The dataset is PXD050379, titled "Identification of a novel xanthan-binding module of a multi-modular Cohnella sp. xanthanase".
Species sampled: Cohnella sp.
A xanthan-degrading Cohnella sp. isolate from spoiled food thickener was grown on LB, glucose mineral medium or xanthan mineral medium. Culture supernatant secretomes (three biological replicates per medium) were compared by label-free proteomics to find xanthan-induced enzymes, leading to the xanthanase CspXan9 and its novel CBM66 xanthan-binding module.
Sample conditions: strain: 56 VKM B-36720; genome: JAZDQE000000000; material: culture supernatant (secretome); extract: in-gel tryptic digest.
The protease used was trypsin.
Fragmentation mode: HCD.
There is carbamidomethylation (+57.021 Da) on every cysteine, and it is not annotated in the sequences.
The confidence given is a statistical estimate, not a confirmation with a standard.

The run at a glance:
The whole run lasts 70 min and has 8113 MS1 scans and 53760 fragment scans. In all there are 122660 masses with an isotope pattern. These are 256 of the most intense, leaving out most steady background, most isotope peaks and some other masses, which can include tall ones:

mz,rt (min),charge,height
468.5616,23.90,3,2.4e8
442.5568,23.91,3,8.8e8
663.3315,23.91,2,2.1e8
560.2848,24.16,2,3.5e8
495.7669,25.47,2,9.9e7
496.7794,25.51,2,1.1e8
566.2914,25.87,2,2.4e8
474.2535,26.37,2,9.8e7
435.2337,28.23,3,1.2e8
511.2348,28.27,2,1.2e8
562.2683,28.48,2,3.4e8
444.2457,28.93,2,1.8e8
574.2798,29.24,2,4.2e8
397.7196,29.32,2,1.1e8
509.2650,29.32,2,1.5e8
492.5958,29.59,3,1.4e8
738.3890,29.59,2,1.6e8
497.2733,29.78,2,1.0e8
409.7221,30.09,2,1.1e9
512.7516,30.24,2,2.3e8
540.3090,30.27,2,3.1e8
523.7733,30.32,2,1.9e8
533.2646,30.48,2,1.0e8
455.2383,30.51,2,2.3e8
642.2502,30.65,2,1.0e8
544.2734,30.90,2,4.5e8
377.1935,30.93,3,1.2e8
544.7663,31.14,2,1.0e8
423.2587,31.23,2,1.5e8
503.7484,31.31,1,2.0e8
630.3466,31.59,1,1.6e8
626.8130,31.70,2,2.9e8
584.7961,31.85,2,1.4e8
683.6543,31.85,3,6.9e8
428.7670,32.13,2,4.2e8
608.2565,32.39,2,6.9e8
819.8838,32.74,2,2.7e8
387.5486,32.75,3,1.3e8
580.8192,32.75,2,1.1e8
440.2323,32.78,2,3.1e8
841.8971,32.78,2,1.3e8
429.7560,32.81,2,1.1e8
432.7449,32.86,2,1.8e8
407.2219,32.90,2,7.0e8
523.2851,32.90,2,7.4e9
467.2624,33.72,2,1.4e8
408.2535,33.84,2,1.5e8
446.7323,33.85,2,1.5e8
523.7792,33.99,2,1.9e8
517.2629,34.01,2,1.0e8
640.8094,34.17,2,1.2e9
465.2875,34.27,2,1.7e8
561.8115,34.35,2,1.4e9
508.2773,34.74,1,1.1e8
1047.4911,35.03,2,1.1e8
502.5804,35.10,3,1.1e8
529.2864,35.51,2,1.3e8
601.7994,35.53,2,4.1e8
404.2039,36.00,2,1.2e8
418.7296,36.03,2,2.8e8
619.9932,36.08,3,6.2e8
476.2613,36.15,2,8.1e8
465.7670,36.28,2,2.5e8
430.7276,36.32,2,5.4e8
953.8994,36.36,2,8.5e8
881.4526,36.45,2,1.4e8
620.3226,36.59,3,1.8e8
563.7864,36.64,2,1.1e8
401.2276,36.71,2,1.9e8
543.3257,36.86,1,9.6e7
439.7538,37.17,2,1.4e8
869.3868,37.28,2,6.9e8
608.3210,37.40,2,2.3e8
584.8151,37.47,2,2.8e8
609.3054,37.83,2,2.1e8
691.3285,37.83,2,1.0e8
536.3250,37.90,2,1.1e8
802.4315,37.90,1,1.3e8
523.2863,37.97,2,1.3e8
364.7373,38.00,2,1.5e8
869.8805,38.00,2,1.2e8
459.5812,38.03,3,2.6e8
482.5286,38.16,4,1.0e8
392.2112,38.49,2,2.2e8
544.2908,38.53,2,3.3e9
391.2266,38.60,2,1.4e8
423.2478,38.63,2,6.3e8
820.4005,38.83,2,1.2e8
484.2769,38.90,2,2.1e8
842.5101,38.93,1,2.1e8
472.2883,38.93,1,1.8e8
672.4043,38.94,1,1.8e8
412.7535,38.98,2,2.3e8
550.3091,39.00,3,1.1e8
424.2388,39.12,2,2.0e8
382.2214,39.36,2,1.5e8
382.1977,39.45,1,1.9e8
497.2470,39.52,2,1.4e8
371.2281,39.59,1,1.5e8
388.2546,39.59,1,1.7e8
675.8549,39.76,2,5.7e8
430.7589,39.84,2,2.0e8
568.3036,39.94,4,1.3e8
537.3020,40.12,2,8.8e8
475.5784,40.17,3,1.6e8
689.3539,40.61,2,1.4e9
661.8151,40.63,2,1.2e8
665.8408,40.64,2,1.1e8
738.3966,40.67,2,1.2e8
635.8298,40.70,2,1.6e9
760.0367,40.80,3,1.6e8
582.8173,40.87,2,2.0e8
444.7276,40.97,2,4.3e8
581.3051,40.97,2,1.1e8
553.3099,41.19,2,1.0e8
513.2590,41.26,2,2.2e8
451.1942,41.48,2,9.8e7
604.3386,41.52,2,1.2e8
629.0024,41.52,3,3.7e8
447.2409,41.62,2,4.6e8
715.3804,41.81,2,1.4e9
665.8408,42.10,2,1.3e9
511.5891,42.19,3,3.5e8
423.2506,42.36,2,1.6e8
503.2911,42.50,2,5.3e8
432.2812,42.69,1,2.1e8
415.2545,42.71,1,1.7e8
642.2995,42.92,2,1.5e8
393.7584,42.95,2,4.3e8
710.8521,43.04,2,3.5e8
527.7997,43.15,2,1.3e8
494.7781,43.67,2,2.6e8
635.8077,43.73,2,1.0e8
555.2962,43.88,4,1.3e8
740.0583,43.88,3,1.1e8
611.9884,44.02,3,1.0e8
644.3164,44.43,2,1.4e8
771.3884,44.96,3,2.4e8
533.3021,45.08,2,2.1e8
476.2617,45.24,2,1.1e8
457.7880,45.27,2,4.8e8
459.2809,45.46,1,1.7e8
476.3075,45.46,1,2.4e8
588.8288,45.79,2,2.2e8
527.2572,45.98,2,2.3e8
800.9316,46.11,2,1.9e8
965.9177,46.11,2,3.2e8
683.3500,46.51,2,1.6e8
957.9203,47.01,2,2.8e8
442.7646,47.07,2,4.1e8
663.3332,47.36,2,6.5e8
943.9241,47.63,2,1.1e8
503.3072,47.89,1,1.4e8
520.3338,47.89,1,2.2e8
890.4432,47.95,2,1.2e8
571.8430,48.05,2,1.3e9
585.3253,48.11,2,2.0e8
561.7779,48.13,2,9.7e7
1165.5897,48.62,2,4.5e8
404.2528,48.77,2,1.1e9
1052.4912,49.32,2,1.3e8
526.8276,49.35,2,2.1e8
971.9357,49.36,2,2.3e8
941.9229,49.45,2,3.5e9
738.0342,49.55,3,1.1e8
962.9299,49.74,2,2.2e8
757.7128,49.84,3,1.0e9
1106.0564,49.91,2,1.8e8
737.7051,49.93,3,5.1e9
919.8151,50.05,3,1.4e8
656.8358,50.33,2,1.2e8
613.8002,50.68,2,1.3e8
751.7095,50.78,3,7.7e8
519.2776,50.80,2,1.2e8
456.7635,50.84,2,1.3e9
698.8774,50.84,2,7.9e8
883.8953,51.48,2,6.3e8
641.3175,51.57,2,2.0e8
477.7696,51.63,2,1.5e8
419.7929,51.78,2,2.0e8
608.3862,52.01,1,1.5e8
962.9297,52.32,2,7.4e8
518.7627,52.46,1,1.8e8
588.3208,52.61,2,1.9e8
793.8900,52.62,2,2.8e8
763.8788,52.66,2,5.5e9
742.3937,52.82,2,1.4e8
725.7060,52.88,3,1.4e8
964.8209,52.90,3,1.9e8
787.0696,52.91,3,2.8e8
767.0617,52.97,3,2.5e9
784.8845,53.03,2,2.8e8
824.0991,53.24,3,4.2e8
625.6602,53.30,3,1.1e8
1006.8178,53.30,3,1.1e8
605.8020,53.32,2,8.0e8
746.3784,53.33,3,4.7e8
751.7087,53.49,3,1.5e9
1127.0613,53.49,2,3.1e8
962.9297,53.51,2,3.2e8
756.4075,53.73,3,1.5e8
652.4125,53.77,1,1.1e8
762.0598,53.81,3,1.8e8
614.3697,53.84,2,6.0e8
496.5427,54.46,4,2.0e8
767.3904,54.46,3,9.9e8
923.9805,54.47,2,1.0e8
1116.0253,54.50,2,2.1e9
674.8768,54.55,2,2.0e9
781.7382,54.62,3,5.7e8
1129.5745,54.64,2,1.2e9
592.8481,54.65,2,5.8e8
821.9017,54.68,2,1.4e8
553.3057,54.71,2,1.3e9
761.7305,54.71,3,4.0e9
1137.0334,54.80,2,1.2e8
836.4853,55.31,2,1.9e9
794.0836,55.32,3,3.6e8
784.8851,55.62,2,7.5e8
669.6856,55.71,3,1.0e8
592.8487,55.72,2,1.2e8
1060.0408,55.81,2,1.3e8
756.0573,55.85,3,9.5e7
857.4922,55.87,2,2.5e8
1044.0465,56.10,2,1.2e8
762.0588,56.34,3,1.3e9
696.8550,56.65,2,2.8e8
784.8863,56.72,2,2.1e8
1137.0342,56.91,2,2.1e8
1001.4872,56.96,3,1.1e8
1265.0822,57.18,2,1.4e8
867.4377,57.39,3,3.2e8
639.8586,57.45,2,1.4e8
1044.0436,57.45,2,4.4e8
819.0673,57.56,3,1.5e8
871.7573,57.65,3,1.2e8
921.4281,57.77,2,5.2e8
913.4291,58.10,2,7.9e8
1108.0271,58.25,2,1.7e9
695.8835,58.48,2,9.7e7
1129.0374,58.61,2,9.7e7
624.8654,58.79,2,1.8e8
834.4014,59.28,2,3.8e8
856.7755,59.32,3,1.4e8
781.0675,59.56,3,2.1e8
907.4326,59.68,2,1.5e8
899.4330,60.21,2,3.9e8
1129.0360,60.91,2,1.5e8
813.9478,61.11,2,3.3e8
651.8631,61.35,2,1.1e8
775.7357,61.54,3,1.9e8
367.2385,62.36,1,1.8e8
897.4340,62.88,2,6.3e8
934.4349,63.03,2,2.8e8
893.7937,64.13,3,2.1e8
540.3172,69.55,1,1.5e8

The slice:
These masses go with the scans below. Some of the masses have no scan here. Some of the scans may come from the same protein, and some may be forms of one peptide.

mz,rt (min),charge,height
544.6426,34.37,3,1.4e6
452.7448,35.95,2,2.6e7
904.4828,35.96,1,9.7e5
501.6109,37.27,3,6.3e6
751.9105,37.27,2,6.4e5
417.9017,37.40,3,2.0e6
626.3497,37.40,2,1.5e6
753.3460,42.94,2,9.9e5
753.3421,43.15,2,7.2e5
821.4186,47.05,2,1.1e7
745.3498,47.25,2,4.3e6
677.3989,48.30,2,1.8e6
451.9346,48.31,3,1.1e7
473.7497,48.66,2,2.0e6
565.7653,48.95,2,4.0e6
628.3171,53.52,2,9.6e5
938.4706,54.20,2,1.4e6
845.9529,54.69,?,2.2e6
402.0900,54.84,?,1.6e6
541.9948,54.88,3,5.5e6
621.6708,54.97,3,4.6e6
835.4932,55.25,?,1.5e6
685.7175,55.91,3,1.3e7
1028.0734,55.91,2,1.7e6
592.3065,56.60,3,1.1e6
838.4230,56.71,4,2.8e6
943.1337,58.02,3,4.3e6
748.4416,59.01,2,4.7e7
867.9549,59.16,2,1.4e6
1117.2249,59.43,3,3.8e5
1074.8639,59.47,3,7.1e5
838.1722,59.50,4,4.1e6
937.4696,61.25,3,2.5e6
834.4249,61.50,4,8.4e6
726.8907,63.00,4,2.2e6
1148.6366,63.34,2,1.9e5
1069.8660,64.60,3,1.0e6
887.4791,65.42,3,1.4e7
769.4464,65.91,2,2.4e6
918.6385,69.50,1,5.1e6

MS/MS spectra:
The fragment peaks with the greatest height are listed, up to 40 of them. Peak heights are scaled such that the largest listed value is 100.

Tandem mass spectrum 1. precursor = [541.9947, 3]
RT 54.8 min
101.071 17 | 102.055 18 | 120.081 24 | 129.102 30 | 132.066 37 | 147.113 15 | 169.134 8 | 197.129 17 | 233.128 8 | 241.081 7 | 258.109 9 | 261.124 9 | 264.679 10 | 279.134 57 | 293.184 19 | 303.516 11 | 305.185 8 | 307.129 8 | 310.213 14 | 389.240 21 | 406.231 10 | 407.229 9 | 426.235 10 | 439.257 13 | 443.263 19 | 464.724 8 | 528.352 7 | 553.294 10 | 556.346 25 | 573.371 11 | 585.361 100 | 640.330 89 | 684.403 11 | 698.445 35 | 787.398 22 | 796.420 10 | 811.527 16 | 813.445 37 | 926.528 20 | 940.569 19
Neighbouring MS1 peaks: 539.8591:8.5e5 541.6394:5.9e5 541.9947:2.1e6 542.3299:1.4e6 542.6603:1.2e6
Assignments:
101.071  imm(Q)
102.055  imm(E)
129.102  y1-H2O+
147.113  y1+
169.134  int. PV-CO
197.129  int. PV
258.109  int. QE
293.184  y5++
310.213  int. LPV
389.240  y3+
407.229  b7++
426.235  b4-NH3+
439.257  int. PVLE
443.263  b4+
528.352  a5+
556.346  b5+
585.361  y5+
684.403  b6+
698.445  y6+
796.420  b7-NH3+
811.527  y7+
813.445  b7+
926.528  b8+
940.569  y8+
Best hit: KISNIQEILPVLEK (almost certain)

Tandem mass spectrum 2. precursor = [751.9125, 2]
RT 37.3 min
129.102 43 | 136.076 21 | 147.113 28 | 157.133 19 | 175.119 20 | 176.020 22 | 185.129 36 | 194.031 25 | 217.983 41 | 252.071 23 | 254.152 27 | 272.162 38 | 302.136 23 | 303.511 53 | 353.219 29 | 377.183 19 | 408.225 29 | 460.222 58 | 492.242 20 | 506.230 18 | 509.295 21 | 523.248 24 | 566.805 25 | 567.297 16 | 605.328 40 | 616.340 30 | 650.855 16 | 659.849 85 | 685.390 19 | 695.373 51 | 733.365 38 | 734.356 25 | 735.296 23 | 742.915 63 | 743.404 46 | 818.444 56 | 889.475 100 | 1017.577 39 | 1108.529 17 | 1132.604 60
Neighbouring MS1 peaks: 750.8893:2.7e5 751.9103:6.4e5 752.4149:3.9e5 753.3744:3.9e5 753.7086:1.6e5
Assignments:
157.133  a2+
175.119  y1+
185.129  b2+
254.152  b3-H2O+
272.162  b3+
302.136  int. SVD
353.219  b4-H2O+
492.242  y4+
509.295  y9++
566.805  y10++
605.328  y5+
616.340  y11++
650.855  y12-H2O++
659.849  y12++
685.390  b7+
695.373  y13++
742.915  precursor-H2O++
743.404  precursor-NH3++
818.444  y7+
889.475  y8+
1017.577  y9+
1132.604  y10+
Best hit: LASVDKANVLETSR (almost certain)

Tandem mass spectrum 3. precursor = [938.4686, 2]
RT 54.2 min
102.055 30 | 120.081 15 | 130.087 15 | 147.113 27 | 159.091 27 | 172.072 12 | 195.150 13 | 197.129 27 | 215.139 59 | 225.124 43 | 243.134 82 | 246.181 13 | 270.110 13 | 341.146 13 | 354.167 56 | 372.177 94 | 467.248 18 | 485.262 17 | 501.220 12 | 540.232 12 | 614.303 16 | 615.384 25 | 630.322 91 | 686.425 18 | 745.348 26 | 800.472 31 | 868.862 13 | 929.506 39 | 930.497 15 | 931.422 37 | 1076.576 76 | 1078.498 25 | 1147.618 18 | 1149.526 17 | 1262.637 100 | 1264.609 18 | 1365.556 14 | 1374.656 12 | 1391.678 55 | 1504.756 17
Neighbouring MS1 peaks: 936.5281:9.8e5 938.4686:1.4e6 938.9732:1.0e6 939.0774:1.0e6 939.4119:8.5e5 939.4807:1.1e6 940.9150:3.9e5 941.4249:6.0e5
Assignments:
102.055  a1+
120.081  imm(F)
130.087  y1-NH3+
147.113  y1+
215.139  a2+
225.124  b2-H2O+
243.134  b2+
246.181  y2+
354.167  b3-H2O+
372.177  b3+
467.248  b4-H2O+
485.262  b4+
614.303  b5+
615.384  y6+
686.425  y7+
800.472  y8+
929.506  y9+
1076.576  y10+
1147.618  y11+
1262.637  y12+
1374.656  y13-NH3+
1391.678  y13+
1504.756  y14+
Best hit: EIELEDAFENAGAQLVK (almost certain)

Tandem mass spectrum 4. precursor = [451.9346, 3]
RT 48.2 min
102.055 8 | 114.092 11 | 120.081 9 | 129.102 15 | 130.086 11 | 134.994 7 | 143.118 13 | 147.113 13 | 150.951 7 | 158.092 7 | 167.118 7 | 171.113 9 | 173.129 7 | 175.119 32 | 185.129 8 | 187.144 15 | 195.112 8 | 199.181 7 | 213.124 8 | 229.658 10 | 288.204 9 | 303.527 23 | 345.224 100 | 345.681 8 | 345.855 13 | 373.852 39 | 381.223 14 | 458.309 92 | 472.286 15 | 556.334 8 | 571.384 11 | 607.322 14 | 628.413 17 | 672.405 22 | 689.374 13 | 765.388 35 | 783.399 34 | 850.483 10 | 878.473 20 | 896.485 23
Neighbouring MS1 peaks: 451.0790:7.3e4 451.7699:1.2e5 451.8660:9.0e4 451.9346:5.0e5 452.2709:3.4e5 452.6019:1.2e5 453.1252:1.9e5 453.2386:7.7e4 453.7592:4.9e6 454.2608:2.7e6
Assignments:
102.055  a1+
143.118  int. GL-CO
158.092  y1-NH3+
171.113  int. GL
175.119  y1+
229.658  y4++
288.204  y2+
345.224  y3+
381.223  b3-H2O+
458.309  y4+
556.334  y10++
607.322  b5-H2O+
628.413  y6+
765.388  b7-H2O+
783.399  b7+
878.473  b8-H2O+
896.485  b8+
Best hit: ELRPETGLLGIR (almost certain)

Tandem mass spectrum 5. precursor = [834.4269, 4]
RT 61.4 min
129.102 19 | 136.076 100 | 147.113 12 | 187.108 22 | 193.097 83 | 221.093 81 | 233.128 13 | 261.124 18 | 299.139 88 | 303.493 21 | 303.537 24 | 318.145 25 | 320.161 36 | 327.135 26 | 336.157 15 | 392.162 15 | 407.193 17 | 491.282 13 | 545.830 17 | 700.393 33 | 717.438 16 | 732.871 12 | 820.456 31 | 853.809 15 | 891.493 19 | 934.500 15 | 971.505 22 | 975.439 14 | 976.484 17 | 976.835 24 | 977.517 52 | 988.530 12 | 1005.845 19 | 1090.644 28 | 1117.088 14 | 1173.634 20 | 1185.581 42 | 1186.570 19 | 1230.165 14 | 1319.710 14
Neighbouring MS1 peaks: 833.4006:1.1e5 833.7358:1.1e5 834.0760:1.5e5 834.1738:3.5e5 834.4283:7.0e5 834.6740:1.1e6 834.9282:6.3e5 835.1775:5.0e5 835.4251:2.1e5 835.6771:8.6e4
Assignments:
129.102  y1-H2O+
136.076  imm(Y)
147.113  y1+
187.108  y3-NH3++
193.097  a2+
221.093  b2+
233.128  int. PY-CO
261.124  int. PY
320.161  b3+
392.162  int. PYM
407.193  b4+
491.282  y4+
545.830  y9++
976.484  y25+++
1090.644  y9+
1319.710  y11+
Best hit: GYVSPYMITDTDKMEAVLDNPYILITDKK isolated at M+1 (highly likely)

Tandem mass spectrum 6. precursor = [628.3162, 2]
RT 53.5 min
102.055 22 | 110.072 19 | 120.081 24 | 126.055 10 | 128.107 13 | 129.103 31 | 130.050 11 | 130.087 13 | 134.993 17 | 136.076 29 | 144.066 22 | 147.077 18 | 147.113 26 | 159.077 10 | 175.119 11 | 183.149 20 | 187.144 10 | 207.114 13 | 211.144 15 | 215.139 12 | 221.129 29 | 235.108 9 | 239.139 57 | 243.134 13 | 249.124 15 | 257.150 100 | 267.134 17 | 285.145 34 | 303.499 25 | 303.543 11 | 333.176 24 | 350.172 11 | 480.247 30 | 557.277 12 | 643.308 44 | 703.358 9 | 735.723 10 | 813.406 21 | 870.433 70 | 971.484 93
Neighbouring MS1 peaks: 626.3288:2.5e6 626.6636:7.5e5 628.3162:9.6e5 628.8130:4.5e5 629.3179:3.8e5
Assignments:
102.055  imm(E)
120.081  imm(F)
129.103  y1-H2O+
130.087  y1-NH3+
136.076  imm(Y)
144.066  a1+
147.113  y1+
159.077  int. TG
187.144  int. LT-CO
215.139  int. LT
257.150  a2+
267.134  b2-H2O+
285.145  b2+
333.176  y3+
480.247  y4+
643.308  y5+
813.406  y7+
870.433  y8+
971.484  y9+
Best hit: [+42.0106]-ELTGGIYFGEK (about even)

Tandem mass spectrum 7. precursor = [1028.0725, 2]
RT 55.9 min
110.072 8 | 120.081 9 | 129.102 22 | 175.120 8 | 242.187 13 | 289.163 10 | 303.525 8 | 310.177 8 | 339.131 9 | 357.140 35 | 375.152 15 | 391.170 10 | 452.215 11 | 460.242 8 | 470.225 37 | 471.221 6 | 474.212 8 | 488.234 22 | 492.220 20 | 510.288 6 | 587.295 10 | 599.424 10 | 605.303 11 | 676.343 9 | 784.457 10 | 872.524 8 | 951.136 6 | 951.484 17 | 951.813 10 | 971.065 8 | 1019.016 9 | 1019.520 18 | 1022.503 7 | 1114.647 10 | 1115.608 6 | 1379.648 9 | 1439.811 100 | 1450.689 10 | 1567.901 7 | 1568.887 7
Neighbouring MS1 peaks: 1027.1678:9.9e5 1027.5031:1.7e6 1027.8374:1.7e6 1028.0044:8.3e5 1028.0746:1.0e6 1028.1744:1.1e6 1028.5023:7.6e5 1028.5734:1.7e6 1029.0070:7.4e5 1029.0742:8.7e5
Assignments:
175.120  y1+
242.187  int. LK
357.140  b4-H2O+
375.152  b4+
460.242  a5+
470.225  b5-H2O+
488.234  b5+
599.424  y5+
784.457  y14++
872.524  y8+
1114.647  y10+
1439.811  y13+
1567.901  y14+
Best hit: DASTLKPEVLEGTDLIVVR (highly likely)

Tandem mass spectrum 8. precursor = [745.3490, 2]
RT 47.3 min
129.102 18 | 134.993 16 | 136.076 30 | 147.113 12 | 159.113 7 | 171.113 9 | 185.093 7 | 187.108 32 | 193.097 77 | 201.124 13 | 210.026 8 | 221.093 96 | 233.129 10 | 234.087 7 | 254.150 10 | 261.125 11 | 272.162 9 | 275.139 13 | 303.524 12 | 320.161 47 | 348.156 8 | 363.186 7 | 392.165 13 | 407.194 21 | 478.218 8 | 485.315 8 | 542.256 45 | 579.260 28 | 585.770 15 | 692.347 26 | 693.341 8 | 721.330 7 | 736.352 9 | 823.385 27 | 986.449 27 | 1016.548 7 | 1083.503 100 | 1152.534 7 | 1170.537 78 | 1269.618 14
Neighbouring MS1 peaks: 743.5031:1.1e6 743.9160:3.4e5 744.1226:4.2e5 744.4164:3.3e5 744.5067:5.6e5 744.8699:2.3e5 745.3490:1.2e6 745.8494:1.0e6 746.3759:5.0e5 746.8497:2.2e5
Assignments:
129.102  y1-H2O+
136.076  imm(Y)
147.113  y1+
159.113  int. VS-CO
185.093  int. SP
187.108  int. VS
193.097  a2+
221.093  b2+
233.129  int. PY-CO
261.125  int. PY
320.161  b3+
348.156  int. SPY
363.186  y3+
392.165  int. PYM
407.194  b4+
478.218  y4+
542.256  y9++
579.260  y5+
585.770  y10++
692.347  y6+
823.385  y7+
986.449  y8+
1083.503  y9+
1152.534  y10-H2O+
1170.537  y10+
Best hit: GYVSPYMITDTDK (almost certain)

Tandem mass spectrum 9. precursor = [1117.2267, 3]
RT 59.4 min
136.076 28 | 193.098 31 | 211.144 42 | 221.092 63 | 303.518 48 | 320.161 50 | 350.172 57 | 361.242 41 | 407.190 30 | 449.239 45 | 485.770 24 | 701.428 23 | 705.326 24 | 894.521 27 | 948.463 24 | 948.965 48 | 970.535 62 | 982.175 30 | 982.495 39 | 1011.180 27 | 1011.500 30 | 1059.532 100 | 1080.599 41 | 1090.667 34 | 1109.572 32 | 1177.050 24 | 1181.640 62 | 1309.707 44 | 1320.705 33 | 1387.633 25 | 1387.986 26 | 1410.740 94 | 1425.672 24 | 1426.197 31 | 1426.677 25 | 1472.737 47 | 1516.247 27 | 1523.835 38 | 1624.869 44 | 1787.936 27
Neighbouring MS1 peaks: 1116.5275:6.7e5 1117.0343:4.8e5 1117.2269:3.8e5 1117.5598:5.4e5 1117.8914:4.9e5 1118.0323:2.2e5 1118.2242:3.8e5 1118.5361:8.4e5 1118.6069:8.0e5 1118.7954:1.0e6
Assignments:
136.076  imm(Y)
193.098  a2+
221.092  b2+
320.161  b3+
407.190  b4+
1090.667  y9+
Best hit: GYVSPYM[+15.9949]ITDTDKMEAVLDNPYILITDKK (less likely) or GYVSPYMITDTDKM[+15.9949]EAVLDNPYILITDKK (less likely)

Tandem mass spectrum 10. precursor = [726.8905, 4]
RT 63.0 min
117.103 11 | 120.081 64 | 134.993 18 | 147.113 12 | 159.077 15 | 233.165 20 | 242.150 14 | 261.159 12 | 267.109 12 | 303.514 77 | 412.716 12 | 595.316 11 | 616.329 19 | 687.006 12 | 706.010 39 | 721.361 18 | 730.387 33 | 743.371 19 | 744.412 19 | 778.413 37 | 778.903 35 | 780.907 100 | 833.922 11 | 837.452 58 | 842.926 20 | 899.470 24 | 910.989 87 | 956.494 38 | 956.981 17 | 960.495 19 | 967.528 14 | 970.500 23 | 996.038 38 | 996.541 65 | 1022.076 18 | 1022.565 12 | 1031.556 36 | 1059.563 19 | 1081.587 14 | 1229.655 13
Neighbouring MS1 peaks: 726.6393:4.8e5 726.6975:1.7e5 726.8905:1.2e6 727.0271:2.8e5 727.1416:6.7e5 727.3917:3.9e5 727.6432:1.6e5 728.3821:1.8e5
Assignments:
120.081  imm(F)
147.113  y1+
159.077  b2+
616.329  y5+
743.371  b8+
996.038  y18++
996.541  y18++ iso1
1031.556  y19++
Best hit: SALQNAASVASVFLTTEAVIADKPEKDK isolated at M+1 (highly likely)

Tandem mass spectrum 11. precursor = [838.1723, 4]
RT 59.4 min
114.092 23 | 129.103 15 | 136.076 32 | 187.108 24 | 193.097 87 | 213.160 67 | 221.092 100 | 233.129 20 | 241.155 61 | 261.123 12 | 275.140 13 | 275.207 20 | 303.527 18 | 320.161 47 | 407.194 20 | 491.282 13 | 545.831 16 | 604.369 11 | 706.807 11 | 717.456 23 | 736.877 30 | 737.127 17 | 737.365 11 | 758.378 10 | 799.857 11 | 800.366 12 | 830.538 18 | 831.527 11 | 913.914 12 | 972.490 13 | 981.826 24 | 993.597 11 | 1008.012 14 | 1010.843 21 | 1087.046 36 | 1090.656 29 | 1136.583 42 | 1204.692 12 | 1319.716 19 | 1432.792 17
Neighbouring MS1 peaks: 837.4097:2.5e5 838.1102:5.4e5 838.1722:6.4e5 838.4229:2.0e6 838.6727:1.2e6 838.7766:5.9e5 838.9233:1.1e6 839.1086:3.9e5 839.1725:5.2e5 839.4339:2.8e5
Assignments:
129.103  y1-H2O+
136.076  imm(Y)
187.108  y3-NH3++
193.097  a2+
213.160  int. VL
221.092  b2+
233.129  int. PY-CO
261.123  int. PY
275.207  y2+
320.161  b3+
407.194  b4+
491.282  y4+
545.831  y9++
604.369  y5+
717.456  y6+
758.378  y26++++
830.538  y7+
981.826  y25+++
993.597  y8+
1010.843  y26+++
1090.656  y9+
1204.692  y10+
1319.716  y11+
1432.792  y12+
Best hit: GYVSPYMITDTDKM[+15.9949]EAVLDNPYILITDKK (about even) or GYVSPYM[+15.9949]ITDTDKMEAVLDNPYILITDKK (about even)

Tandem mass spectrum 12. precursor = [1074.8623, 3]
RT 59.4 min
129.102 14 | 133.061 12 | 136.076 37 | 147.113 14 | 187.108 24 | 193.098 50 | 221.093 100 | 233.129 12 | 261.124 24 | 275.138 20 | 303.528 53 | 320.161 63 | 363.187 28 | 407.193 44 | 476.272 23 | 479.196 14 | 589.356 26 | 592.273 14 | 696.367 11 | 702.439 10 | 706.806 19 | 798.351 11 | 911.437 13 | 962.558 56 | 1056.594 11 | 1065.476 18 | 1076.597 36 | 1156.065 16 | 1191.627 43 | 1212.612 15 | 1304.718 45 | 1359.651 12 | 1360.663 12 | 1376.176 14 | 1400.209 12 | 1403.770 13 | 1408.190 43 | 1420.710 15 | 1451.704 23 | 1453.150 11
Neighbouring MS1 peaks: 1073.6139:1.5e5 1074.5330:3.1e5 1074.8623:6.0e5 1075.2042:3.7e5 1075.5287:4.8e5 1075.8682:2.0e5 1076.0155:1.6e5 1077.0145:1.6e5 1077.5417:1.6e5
Assignments:
129.102  y1-H2O+
136.076  imm(Y)
147.113  y1+
187.108  int. VS
193.098  a2+
221.093  b2+
233.129  int. PY-CO
261.124  int. PY
320.161  b3+
363.187  y3+
407.193  b4+
476.272  y4+
479.196  int. SPYM
589.356  y5+
702.439  y6+
798.351  b7+
911.437  b8+
962.558  y8+
1076.597  y9+
1156.065  y20++
1191.627  y10+
1212.612  y21++
1304.718  y11+
1359.651  y23++
1403.770  y12+
1408.190  y24++
1451.704  y25++
Best hit: GYVSPYMITDTDKM[+15.9949]EAVLDNPYILITDK isolated at M+1 (almost certain)

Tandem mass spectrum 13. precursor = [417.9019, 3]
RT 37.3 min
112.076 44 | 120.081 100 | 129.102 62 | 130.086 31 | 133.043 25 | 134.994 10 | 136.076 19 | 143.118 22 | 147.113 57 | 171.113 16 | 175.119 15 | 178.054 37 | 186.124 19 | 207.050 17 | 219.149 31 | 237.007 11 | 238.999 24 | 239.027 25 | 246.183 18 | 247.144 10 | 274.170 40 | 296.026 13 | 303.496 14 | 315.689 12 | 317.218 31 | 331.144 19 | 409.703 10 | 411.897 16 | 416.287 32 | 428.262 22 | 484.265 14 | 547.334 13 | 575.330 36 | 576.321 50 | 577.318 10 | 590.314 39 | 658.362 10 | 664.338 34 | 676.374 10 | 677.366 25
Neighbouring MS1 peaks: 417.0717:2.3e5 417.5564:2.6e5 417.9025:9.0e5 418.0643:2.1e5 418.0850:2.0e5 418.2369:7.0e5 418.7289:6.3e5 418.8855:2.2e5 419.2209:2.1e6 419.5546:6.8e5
Assignments:
120.081  imm(F)
129.102  y1-H2O+
130.086  y1-NH3+
133.043  imm(C(cam))
143.118  int. VA-CO
147.113  y1+
171.113  int. VA
246.183  y2+
317.218  y3+
331.144  int. CVA
409.703  b7-H2O++
411.897  precursor-H2O+++
416.287  y4+
428.262  b4+
547.334  a5+
575.330  b5+
576.321  y5+
658.362  b6-H2O+
676.374  b6+
677.366  y6+
Best hit: LRGTFTCVAVK (almost certain)

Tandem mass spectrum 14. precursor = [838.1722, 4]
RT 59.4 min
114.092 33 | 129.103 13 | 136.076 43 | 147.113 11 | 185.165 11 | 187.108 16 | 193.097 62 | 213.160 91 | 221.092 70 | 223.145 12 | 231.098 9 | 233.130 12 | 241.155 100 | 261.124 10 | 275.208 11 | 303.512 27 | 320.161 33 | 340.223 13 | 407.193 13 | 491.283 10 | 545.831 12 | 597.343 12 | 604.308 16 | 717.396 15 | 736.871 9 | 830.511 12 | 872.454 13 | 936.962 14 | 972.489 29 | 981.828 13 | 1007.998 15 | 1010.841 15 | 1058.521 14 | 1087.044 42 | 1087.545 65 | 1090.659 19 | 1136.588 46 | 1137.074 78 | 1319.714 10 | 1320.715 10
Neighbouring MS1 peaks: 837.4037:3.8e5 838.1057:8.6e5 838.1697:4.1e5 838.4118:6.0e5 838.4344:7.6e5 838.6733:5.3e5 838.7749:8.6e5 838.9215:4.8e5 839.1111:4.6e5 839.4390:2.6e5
Assignments:
129.103  y1-H2O+
136.076  imm(Y)
147.113  y1+
187.108  y3-NH3++
193.097  a2+
221.092  b2+
275.208  y2+
320.161  b3+
407.193  b4+
491.283  y4+
545.831  y9++
981.828  y25+++
1010.841  y26+++
1090.659  y9+
1319.714  y11+
1320.715  y11+ iso1
Best hit: GYVSPYMITDTDKM[+15.9949]EAVLDNPYILITDKK (about even) or GYVSPYM[+15.9949]ITDTDKMEAVLDNPYILITDKK (about even)

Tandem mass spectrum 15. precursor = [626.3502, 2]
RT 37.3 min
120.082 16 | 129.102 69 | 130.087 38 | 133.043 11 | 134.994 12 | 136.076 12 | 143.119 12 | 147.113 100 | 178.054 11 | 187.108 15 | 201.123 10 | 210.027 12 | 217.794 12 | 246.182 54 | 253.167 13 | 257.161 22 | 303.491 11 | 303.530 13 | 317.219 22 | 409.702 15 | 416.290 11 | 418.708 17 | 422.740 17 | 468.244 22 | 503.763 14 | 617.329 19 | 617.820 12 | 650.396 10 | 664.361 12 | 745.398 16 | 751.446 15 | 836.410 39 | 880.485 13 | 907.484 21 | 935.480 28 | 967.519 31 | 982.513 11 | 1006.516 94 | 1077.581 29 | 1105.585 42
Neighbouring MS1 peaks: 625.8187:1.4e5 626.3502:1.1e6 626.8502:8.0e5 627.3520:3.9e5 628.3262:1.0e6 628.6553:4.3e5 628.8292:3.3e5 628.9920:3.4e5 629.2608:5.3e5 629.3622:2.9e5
The same neutral mass as scan 13, at another charge and at about the same time. Recurring here: scan 13's y1+, y2+, y3+ and y4+.
Assignments:
120.082  imm(F)
129.102  y1-H2O+
130.087  y1-NH3+
133.043  imm(C(cam))
147.113  y1+
246.182  y2+
253.167  b2-NH3+
317.219  y3+
409.702  b7-H2O++
416.290  y4+
418.708  b7++
468.244  b8++
503.763  b9++
836.410  b7+
907.484  a8+
935.480  b8+
982.513  y9+
1006.516  b9+
1105.585  b10+
Best hit: LRGTFTCVAVK (almost certain)

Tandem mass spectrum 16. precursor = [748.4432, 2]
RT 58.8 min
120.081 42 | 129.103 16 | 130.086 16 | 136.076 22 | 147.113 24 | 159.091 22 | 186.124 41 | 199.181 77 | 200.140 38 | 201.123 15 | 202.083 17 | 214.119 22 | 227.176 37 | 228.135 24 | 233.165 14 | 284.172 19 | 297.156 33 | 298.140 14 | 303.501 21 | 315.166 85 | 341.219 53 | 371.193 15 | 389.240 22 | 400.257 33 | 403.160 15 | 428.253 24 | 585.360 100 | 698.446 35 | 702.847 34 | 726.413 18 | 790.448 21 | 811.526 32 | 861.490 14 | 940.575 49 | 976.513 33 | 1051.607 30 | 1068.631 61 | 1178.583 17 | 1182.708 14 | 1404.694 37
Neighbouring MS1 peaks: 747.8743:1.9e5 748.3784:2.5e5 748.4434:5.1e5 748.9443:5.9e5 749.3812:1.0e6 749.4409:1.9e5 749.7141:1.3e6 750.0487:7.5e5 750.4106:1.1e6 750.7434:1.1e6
Relative to scan 1, this peptide measures about 128.09 Da lighter. Shared peaks include scan 1's y1+, y3+, y5+, y6+, y7+ and y8+. Moved by the same mass: that scan's b4+ to 315.166 (b3+ here), b5+ to 428.253 (b4+ here).
Assignments:
129.103  y1-H2O+
130.086  y1-NH3+
147.113  y1+
199.181  int. IL-CO
200.140  int. NI-CO
201.123  b2+
202.083  int. SN
227.176  int. IL
228.135  int. NI
297.156  b3-H2O+
298.140  b3-NH3+
315.166  b3+
371.193  int. IQE
389.240  y3+
400.257  a4+
428.253  b4+
585.360  y5+
698.446  y6+
811.526  y7+
940.575  y8+
1051.607  y9-NH3+
1068.631  y9+
Best hit: ISNIQEILPVLEK (almost certain)

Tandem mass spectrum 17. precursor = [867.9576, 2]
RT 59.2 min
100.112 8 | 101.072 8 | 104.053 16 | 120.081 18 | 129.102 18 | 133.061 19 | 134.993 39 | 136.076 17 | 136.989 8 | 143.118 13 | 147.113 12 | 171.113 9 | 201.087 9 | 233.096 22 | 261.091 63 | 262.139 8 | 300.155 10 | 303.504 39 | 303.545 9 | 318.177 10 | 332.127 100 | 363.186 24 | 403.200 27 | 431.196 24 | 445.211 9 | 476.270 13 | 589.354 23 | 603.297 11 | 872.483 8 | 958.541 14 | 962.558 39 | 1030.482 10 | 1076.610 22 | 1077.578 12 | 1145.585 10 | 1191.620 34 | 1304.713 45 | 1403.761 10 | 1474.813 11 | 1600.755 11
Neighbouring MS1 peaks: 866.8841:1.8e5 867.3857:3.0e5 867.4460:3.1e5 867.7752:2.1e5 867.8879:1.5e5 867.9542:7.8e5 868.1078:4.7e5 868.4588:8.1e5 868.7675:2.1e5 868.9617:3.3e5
Assignments:
104.053  imm(M)
129.102  y1-H2O+
136.076  imm(Y)
143.118  int. AV-CO
147.113  y1+
171.113  int. AV
201.087  int. EA
233.096  a2+
261.091  b2+
262.139  y2+
300.155  int. EAV
332.127  b3+
363.186  y3+
403.200  a4+
431.196  b4+
476.270  y4+
589.354  y5+
962.558  y8+
1076.610  y9+
1191.620  y10+
1304.713  y11+
1403.761  y12+
1474.813  y13+
Best hit: MEAVLDNPYILITDK (almost certain)

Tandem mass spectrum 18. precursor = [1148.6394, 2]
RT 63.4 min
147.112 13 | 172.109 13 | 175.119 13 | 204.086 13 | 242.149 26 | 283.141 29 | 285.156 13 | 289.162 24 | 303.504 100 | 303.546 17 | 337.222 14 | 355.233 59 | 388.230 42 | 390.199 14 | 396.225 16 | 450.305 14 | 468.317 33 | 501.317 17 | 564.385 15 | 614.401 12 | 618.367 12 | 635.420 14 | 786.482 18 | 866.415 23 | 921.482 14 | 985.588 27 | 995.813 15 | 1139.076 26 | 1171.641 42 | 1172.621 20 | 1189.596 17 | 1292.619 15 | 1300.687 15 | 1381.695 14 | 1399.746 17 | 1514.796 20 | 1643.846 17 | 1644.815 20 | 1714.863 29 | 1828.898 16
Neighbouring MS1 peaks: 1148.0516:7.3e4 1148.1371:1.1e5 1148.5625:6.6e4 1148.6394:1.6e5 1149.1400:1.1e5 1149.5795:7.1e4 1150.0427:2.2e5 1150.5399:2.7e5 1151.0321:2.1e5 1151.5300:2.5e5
Assignments:
175.119  y1+
242.149  b2+
289.162  y2+
337.222  b3-H2O+
355.233  b3+
388.230  y3+
450.305  b4-H2O+
468.317  b4+
501.317  y4+
614.401  y5+
635.420  b6-NH3+
786.482  y7+
985.588  y9+
1171.641  y11+
1300.687  y12+
1399.746  y13+
1514.796  y14+
1643.846  y15+
1714.863  y16+
Best hit: QLLIIAEDVEGEAQATLIVNR isolated at M+1 (almost certain)

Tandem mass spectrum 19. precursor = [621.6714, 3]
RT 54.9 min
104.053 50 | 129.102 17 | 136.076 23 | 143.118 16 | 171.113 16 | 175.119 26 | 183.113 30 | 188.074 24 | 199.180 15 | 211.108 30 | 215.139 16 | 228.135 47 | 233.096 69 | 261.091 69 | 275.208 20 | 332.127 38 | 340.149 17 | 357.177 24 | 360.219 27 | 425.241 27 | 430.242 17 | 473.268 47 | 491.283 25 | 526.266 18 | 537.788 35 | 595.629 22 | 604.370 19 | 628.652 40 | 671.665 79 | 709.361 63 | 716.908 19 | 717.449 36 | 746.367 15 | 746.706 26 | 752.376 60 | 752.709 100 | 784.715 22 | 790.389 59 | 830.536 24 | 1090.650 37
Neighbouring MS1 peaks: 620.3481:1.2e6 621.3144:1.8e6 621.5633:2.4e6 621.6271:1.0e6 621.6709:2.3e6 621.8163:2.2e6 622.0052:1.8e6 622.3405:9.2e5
Against scan 17, this peptide measures about 128.09 Da heavier. The peaks in common include that scan's b2+ and b3+. Moved by the same mass: that scan's y1+ to 275.208 (y2+ here), y3+ to 491.283 (y4+ here), y4+ to 604.370 (y5+ here), y5+ to 717.449 (y6+ here), y8+ to 1090.650 (y9+ here).
Assignments:
104.053  imm(M)
129.102  y1-H2O+
136.076  imm(Y)
233.096  a2+
261.091  b2+
275.208  y2+
332.127  b3+
473.268  y4-H2O+
491.283  y4+
526.266  b5-H2O+
604.370  y5+
716.908  y12++
717.449  y6+
830.536  y7+
1090.650  y9+
Best hit: MEAVLDNPYILITDKK (almost certain)

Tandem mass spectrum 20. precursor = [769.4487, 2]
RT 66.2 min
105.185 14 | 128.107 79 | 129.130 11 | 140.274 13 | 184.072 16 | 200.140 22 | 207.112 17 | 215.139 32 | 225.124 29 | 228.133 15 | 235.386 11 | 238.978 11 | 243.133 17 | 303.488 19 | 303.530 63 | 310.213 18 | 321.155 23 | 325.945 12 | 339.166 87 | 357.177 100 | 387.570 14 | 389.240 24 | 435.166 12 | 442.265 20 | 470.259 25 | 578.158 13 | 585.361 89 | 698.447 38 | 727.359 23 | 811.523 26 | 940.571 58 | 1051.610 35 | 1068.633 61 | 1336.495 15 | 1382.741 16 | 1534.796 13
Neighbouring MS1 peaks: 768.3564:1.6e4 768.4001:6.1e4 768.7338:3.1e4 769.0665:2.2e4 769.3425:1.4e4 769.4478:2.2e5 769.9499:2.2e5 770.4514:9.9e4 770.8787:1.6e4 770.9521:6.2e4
Compared with scan 16, the neutral mass is about 42.01 Da heavier. Recurring here: that scan's y3+, y5+, y6+, y7+, y8+ and y9+. Shifted by that mass: scan 16's b2+ to 243.133, b3+ to 357.177, b4+ to 470.259.
Assignments:
128.107  a1+
200.140  int. NI-CO
215.139  a2+
225.124  b2-H2O+
228.133  int. NI
243.133  b2+
310.213  int. LPV
339.166  b3-H2O+
357.177  b3+
389.240  y3+
442.265  a4+
470.259  b4+
585.361  y5+
698.447  y6+
727.359  b6+
811.523  y7+
940.571  y8+
1051.610  y9-NH3+
1068.633  y9+
Best hit: [+42.0106]-ISNIQEILPVLEK (highly likely)

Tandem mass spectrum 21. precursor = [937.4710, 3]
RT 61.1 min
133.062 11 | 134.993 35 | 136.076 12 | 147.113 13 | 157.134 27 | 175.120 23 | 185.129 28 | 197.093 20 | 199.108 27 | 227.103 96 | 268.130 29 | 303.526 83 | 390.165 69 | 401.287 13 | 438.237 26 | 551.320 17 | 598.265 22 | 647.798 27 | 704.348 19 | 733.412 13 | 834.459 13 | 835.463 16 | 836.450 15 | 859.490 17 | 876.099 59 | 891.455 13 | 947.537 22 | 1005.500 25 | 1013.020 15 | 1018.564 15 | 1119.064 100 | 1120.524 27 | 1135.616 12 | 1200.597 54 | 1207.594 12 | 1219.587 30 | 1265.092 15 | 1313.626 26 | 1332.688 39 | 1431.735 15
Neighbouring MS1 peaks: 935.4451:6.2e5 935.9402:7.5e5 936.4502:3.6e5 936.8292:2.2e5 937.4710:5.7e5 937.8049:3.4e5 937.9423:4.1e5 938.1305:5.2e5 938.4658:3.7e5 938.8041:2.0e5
Assignments:
136.076  imm(Y)
157.134  a2+
175.120  y1+
185.129  b2+
199.108  int. PE-CO
227.103  int. PE
390.165  int. PEY
401.287  y3+
876.099  y22+++
891.455  y7+
1005.500  y8+
1013.020  y17++
1119.064  y19++
1120.524  y9+
1200.597  y20++
1219.587  y10+
1265.092  y21++
1313.626  y22++
1332.688  y11+
1431.735  y12+
Best hit: IAPEYPDVEVEHVLVDNCAMQLLR (almost certain)

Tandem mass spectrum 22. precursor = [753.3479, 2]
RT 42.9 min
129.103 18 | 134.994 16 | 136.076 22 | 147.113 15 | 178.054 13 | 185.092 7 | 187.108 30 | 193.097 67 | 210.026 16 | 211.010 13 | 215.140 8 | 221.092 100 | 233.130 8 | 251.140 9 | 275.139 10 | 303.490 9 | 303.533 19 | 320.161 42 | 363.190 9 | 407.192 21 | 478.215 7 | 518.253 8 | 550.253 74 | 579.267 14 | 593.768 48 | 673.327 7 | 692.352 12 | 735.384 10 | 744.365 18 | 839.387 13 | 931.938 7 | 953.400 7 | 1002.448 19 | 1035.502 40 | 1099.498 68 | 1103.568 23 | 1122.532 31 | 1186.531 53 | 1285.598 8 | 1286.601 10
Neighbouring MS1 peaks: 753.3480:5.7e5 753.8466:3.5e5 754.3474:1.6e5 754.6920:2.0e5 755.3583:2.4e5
Compared with scan 8, the neutral mass is about 16.00 Da heavier. Recurring here: that scan's b2+, b3+, b4+, y1+, y3+, y4+, y5+ and y6+. Moved by the same mass, divided by the ion's charge: that scan's y7+ to 839.387, y8+ to 1002.448, y9+ to 1099.498, y9++ to 550.253, y10+ to 1186.531.
Assignments:
129.103  y1-H2O+
136.076  imm(Y)
147.113  y1+
185.092  int. SP
187.108  int. VS
193.097  a2+
215.140  int. IT
221.092  b2+
320.161  b3+
363.190  y3+
407.192  b4+
478.215  y4+
518.253  y9-CH4SO++
550.253  y9++
579.267  y5+
593.768  y10++
692.352  y6+
839.387  y7+
1002.448  y8+
1035.502  y9-CH4SO+
1099.498  y9+
1122.532  y10-CH4SO+
1186.531  y10+
1285.598  y11+
1286.601  y11+ iso1
Best hit: GYVSPYM[+15.9949]ITDTDK (almost certain)

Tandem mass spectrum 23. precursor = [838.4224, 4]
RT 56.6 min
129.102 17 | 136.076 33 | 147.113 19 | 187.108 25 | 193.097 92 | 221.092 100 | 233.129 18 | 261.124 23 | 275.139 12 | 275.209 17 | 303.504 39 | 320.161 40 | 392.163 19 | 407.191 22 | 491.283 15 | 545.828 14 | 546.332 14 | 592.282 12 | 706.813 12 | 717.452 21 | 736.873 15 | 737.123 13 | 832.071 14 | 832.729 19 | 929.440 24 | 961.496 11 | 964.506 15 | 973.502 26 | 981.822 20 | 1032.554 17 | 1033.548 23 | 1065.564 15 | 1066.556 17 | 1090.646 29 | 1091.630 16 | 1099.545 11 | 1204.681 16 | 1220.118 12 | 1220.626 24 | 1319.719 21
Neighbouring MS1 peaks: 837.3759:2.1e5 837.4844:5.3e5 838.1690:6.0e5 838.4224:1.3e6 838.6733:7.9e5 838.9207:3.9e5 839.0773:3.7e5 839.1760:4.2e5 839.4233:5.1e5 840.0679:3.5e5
Assignments:
129.102  y1-H2O+
136.076  imm(Y)
147.113  y1+
187.108  y3-NH3++
193.097  a2+
221.092  b2+
233.129  int. PY-CO
261.124  int. PY
275.209  y2+
320.161  b3+
392.163  int. PYM
407.191  b4+
491.283  y4+
545.828  y9++
546.332  y9++ iso1
717.452  y6+
981.822  y25+++
1090.646  y9+
1204.681  y10+
1220.118  y21++
1220.626  y21++ iso1
1319.719  y11+
Best hit: GYVSPYMITDTDKM[+15.9949]EAVLDNPYILITDKK isolated at M+1 (more likely than not) or GYVSPYM[+15.9949]ITDTDKMEAVLDNPYILITDKK isolated at M+1 (less likely)

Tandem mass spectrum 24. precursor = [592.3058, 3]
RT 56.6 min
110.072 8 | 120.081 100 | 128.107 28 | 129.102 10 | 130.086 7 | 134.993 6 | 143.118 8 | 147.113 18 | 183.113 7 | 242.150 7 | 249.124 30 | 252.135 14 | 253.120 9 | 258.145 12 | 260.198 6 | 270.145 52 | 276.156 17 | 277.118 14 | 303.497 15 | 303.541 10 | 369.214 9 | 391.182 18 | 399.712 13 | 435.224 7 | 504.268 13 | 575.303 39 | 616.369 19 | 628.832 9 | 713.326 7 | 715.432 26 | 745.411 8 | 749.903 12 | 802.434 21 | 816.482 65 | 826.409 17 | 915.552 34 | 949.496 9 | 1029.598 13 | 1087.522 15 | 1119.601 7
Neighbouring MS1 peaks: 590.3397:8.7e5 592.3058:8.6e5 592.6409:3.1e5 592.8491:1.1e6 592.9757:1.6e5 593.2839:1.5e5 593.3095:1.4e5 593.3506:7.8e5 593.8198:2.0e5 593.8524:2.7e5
Assignments:
110.072  imm(H)
120.081  imm(F)
129.102  y1-H2O+
130.086  y1-NH3+
147.113  y1+
242.150  int. GIA
249.124  a2+
258.145  y2-H2O+
276.156  y2+
277.118  b2+
391.182  y3+
504.268  y4+
575.303  y5+
628.832  y12++
713.326  b6+
745.411  y7+
749.903  y14++
802.434  y8+
826.409  b7+
949.496  y9+
1087.522  b10+
1119.601  y11+
Best hit: FELEHGLFGGIAIDEK (almost certain)

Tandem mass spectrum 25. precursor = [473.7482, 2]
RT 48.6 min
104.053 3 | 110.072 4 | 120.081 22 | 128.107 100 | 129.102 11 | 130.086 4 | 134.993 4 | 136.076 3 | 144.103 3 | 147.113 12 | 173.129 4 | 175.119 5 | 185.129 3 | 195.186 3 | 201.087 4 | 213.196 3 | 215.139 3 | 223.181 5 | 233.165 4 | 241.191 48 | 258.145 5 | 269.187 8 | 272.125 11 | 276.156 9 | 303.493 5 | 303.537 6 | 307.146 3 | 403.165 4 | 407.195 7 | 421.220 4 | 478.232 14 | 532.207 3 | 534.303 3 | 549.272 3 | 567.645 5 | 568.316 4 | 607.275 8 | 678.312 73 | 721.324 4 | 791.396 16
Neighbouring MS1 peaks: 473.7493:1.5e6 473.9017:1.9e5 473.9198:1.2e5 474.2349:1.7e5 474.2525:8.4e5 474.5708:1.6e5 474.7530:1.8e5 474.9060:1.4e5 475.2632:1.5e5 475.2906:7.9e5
Assignments:
104.053  imm(M)
128.107  a1+
129.102  y1-H2O+
130.086  y1-NH3+
147.113  y1+
185.129  int. IA
201.087  int. AE
241.191  a2+
258.145  y2-H2O+
269.187  b2+
272.125  int. AEA
276.156  y2+
403.165  int. AEAM
407.195  y3+
478.232  y4+
607.275  y5+
678.312  y6+
791.396  y7+
Best hit: [+42.0106]-LIAEAMEK (highly likely)

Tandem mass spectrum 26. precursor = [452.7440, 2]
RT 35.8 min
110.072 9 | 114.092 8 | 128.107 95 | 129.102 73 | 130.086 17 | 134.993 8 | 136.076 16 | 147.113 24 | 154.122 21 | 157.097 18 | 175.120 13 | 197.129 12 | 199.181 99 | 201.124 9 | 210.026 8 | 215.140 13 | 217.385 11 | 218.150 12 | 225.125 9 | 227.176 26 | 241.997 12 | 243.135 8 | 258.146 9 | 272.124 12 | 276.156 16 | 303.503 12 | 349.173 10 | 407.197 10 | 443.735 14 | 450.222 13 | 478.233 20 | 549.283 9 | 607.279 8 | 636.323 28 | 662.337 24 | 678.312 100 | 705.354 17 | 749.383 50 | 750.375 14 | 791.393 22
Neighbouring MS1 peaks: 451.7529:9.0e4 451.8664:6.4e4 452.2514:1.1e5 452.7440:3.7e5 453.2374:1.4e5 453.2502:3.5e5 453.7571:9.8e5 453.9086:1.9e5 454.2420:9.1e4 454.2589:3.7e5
Compared with scan 25, this peptide measures about 42.01 Da lighter. The peaks in common include scan 25's y1+, y2+, y3+, y4+, y5+, y6+ and y7+. Shifted by that mass: that scan's b2+ to 227.176.
Assignments:
129.102  y1-H2O+
130.086  y1-NH3+
147.113  y1+
199.181  a2+
227.176  b2+
258.146  y2-H2O+
272.124  int. AEA
276.156  y2+
407.197  y3+
443.735  precursor-H2O++
478.233  y4+
607.279  y5+
678.312  y6+
791.393  y7+
Best hit: LIAEAMEK (almost certain)

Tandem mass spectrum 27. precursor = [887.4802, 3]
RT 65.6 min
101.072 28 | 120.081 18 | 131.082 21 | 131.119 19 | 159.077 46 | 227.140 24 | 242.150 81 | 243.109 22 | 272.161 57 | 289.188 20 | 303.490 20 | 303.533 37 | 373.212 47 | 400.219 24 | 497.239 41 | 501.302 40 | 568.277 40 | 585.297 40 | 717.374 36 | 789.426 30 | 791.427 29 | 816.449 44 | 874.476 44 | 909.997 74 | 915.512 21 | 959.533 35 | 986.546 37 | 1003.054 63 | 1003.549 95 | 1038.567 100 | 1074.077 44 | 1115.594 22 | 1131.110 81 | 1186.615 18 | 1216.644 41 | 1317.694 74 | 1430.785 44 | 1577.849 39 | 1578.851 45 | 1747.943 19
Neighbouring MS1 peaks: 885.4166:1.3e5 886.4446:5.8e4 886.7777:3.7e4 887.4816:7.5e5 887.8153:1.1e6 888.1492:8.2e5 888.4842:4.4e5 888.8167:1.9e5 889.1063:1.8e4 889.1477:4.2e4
Assignments:
101.072  imm(Q)
120.081  imm(F)
131.082  a2+
159.077  b2+
242.150  y4-H2O++
243.109  int. QN
272.161  b3+
373.212  y3+
400.219  b4+
497.239  b5-NH3+
501.302  y4+
568.277  b6-NH3+
585.297  b6+
874.476  y16++
909.997  y17++
959.533  y18++
1003.054  y19++
1003.549  y19++ iso1
1038.567  y20++
1074.077  y21++
1131.110  y22++
1186.615  y23-NH3++
1747.943  y16+
Best hit: SALQNAASVASVFLTTEAVIADKPEK (highly likely)

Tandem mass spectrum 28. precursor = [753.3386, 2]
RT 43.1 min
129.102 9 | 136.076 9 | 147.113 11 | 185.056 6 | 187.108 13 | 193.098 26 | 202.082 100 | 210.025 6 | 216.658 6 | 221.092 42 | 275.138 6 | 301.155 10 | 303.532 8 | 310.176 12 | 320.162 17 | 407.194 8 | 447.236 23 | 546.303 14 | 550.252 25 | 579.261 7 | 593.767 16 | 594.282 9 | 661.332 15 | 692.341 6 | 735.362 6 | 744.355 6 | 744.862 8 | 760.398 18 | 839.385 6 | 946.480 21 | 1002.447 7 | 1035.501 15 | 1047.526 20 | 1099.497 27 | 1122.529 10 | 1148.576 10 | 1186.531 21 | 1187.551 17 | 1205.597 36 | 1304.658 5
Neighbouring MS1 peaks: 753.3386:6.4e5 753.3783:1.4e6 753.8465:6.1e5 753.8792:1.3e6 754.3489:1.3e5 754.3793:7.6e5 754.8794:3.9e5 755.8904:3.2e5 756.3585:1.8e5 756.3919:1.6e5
The same precursor as scan 22 and at about the same time. Recurring here: scan 22's y5+, y6+, y7+, y8+, y9+, y9++, y10+ and y10++.
Assignments:
129.102  y1-H2O+
136.076  imm(Y)
147.113  y1+
193.098  a2+
221.092  b2+
320.162  b3+
407.194  b4+
550.252  y9++
579.261  y5+
593.767  y10++
692.341  y6+
839.385  y7+
1002.447  y8+
1035.501  y9-CH4SO+
1099.497  y9+
1122.529  y10-CH4SO+
1186.531  y10+
Best hit: GYVSPYM[+15.9949]ITDTDK (highly likely)

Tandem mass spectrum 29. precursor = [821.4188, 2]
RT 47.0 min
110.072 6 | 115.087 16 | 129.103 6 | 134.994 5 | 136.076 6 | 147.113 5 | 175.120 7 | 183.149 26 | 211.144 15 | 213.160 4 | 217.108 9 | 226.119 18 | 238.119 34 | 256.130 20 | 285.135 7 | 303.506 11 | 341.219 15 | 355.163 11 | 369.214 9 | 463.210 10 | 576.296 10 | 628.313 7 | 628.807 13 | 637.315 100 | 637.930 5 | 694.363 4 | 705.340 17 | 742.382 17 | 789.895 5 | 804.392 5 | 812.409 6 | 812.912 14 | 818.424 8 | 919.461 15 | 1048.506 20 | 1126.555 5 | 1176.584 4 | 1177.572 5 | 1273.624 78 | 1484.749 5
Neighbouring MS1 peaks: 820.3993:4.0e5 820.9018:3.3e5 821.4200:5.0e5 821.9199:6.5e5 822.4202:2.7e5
Assignments: none made
Best hit: no confident match

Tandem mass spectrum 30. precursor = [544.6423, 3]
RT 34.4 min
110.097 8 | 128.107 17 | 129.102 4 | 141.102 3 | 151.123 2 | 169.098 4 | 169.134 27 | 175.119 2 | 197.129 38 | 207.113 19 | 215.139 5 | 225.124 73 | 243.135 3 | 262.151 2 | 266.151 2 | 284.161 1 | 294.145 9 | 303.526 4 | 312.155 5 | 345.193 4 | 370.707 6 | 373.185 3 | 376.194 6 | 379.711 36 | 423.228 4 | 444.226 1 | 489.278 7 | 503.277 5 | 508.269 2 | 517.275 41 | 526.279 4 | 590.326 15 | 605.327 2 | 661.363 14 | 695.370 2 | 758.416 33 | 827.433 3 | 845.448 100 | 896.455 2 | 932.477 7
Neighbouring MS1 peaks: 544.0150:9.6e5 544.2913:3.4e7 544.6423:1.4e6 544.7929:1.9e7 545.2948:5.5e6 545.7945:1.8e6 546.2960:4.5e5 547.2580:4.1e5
Assignments:
175.119  y1+
262.151  y2+
345.193  y3-H2O+
605.327  y5+
695.370  y13++
Best hit: KLASVDKANVLETSR isolated at M+1 (about even)

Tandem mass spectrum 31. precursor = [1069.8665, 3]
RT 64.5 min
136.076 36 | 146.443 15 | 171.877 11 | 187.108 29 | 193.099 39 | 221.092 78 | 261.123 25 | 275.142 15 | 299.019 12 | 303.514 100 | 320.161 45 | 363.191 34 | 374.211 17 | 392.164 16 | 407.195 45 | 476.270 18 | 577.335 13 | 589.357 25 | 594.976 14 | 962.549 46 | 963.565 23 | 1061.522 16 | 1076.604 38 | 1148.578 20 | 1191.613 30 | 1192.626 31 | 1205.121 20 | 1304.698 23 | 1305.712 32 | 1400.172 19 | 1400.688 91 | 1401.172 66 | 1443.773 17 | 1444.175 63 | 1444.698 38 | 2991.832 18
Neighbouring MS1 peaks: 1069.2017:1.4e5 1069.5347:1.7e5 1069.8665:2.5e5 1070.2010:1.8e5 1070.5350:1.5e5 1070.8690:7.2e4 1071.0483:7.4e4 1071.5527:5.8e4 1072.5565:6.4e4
Assignments:
136.076  imm(Y)
187.108  int. VS
193.099  a2+
221.092  b2+
261.123  int. PY
320.161  b3+
363.191  y3+
392.164  int. PYM
407.195  b4+
476.270  y4+
589.357  y5+
962.549  y8+
1076.604  y9+
1191.613  y10+
1192.626  y10+ iso1
1304.698  y11+
1305.712  y11+ iso1
1400.172  y24++
Best hit: GYVSPYMITDTDKMEAVLDNPYILITDK isolated at M+2 (more likely than not) or GYVSPYMITDTDKMEAVLDN[+0.9840]PYILITDK isolated at M+1 (less likely)

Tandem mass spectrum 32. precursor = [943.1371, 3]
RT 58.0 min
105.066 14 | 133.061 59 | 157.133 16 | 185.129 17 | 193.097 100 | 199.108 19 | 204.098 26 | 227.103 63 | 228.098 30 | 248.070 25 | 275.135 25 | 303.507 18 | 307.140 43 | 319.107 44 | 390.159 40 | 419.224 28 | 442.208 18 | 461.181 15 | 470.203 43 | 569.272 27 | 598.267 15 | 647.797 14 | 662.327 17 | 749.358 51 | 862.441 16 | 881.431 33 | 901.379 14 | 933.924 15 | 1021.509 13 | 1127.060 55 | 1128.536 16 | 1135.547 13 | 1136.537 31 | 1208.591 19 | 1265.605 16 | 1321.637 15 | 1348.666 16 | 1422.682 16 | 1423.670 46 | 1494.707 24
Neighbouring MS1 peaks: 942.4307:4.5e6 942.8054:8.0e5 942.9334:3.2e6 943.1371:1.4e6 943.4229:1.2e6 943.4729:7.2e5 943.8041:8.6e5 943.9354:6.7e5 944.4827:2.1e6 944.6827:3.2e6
Assignments:
157.133  a2+
185.129  b2+
881.431  y22+++
1021.509  y8+
1127.060  y19++
1136.537  y9+
1208.591  y20++
1321.637  y22++
1348.666  y11+
Best hit: IAPEYPDVEVEHVLVDNCAM[+15.9949]QLLR isolated at M+1 (highly likely)

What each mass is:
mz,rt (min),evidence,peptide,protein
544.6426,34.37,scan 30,KLASVDKANVLETSR isolated at M+1 (uncertain),"leuB, if the peptide is right"
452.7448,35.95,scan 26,LIAEAMEK,groL
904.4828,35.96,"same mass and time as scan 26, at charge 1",LIAEAMEK,groL
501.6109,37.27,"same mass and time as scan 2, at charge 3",LASVDKANVLETSR,leuB
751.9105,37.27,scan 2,LASVDKANVLETSR,leuB
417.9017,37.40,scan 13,LRGTFTCVAVK,groL
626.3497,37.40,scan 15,LRGTFTCVAVK,groL
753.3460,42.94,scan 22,GYVSPYM[+15.9949]ITDTDK,groL
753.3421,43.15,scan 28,GYVSPYM[+15.9949]ITDTDK,groL
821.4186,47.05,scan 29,unassigned,-
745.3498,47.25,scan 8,GYVSPYMITDTDK,groL
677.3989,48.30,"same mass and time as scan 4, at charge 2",ELRPETGLLGIR,leuB
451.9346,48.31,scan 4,ELRPETGLLGIR,leuB
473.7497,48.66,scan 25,[+42.0106]-LIAEAMEK,groL
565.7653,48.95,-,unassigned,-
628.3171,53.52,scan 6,[+42.0106]-ELTGGIYFGEK (uncertain),"leuB, if the peptide is right"
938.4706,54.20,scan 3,EIELEDAFENAGAQLVK,groL
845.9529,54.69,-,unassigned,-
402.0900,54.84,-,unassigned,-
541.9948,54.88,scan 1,KISNIQEILPVLEK,groL
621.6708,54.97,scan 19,MEAVLDNPYILITDKK,groL
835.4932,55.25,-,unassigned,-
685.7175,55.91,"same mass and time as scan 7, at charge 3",DASTLKPEVLEGTDLIVVR,leuB
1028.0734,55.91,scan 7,DASTLKPEVLEGTDLIVVR,leuB
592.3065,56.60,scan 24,FELEHGLFGGIAIDEK,leuB
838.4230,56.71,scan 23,GYVSPYMITDTDKM[+15.9949]EAVLDNPYILITDKK isolated at M+1 (site uncertain),groL
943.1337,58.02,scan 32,IAPEYPDVEVEHVLVDNCAM[+15.9949]QLLR isolated at M+1,a variant or close relative of leuB
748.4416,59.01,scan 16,ISNIQEILPVLEK,groL
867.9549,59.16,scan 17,MEAVLDNPYILITDK,groL
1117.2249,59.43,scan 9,GYVSPYM[+15.9949]ITDTDKMEAVLDNPYILITDKK (only a guess),"groL, if the peptide is right"
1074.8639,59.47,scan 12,GYVSPYMITDTDKM[+15.9949]EAVLDNPYILITDK isolated at M+1,groL
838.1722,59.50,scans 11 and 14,GYVSPYMITDTDKM[+15.9949]EAVLDNPYILITDKK (site uncertain),groL
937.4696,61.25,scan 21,IAPEYPDVEVEHVLVDNCAMQLLR,a variant or close relative of leuB
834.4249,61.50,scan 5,GYVSPYMITDTDKMEAVLDNPYILITDKK isolated at M+1,groL
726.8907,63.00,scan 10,SALQNAASVASVFLTTEAVIADKPEKDK isolated at M+1,a variant or close relative of groL
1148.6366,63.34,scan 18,QLLIIAEDVEGEAQATLIVNR isolated at M+1,groL
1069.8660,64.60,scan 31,GYVSPYMITDTDKMEAVLDNPYILITDK isolated at M+2 (uncertain),groL
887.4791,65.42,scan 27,SALQNAASVASVFLTTEAVIADKPEK,a variant or close relative of groL
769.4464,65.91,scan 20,[+42.0106]-ISNIQEILPVLEK,groL
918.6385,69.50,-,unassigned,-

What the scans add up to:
- Scans 1, 3, 5, 8, 10, 11, 12, 13, 14, 15, 16, 17, 18, 19, 20, 22, 23, 25, 26, 27, 28 and 31: 13 peptides of Chaperonin GroEL (groL, A0ABT6TC91, Cohnella hashimotonis) or of its close relatives. Scan 9 may belong here too.
- Scans 2, 4, 7, 21, 24 and 32: 5 peptides of 3-isopropylmalate dehydrogenase (leuB, A0ABT6TKA6, Cohnella hashimotonis) or of its close relatives. Scans 6 and 30 may belong here too.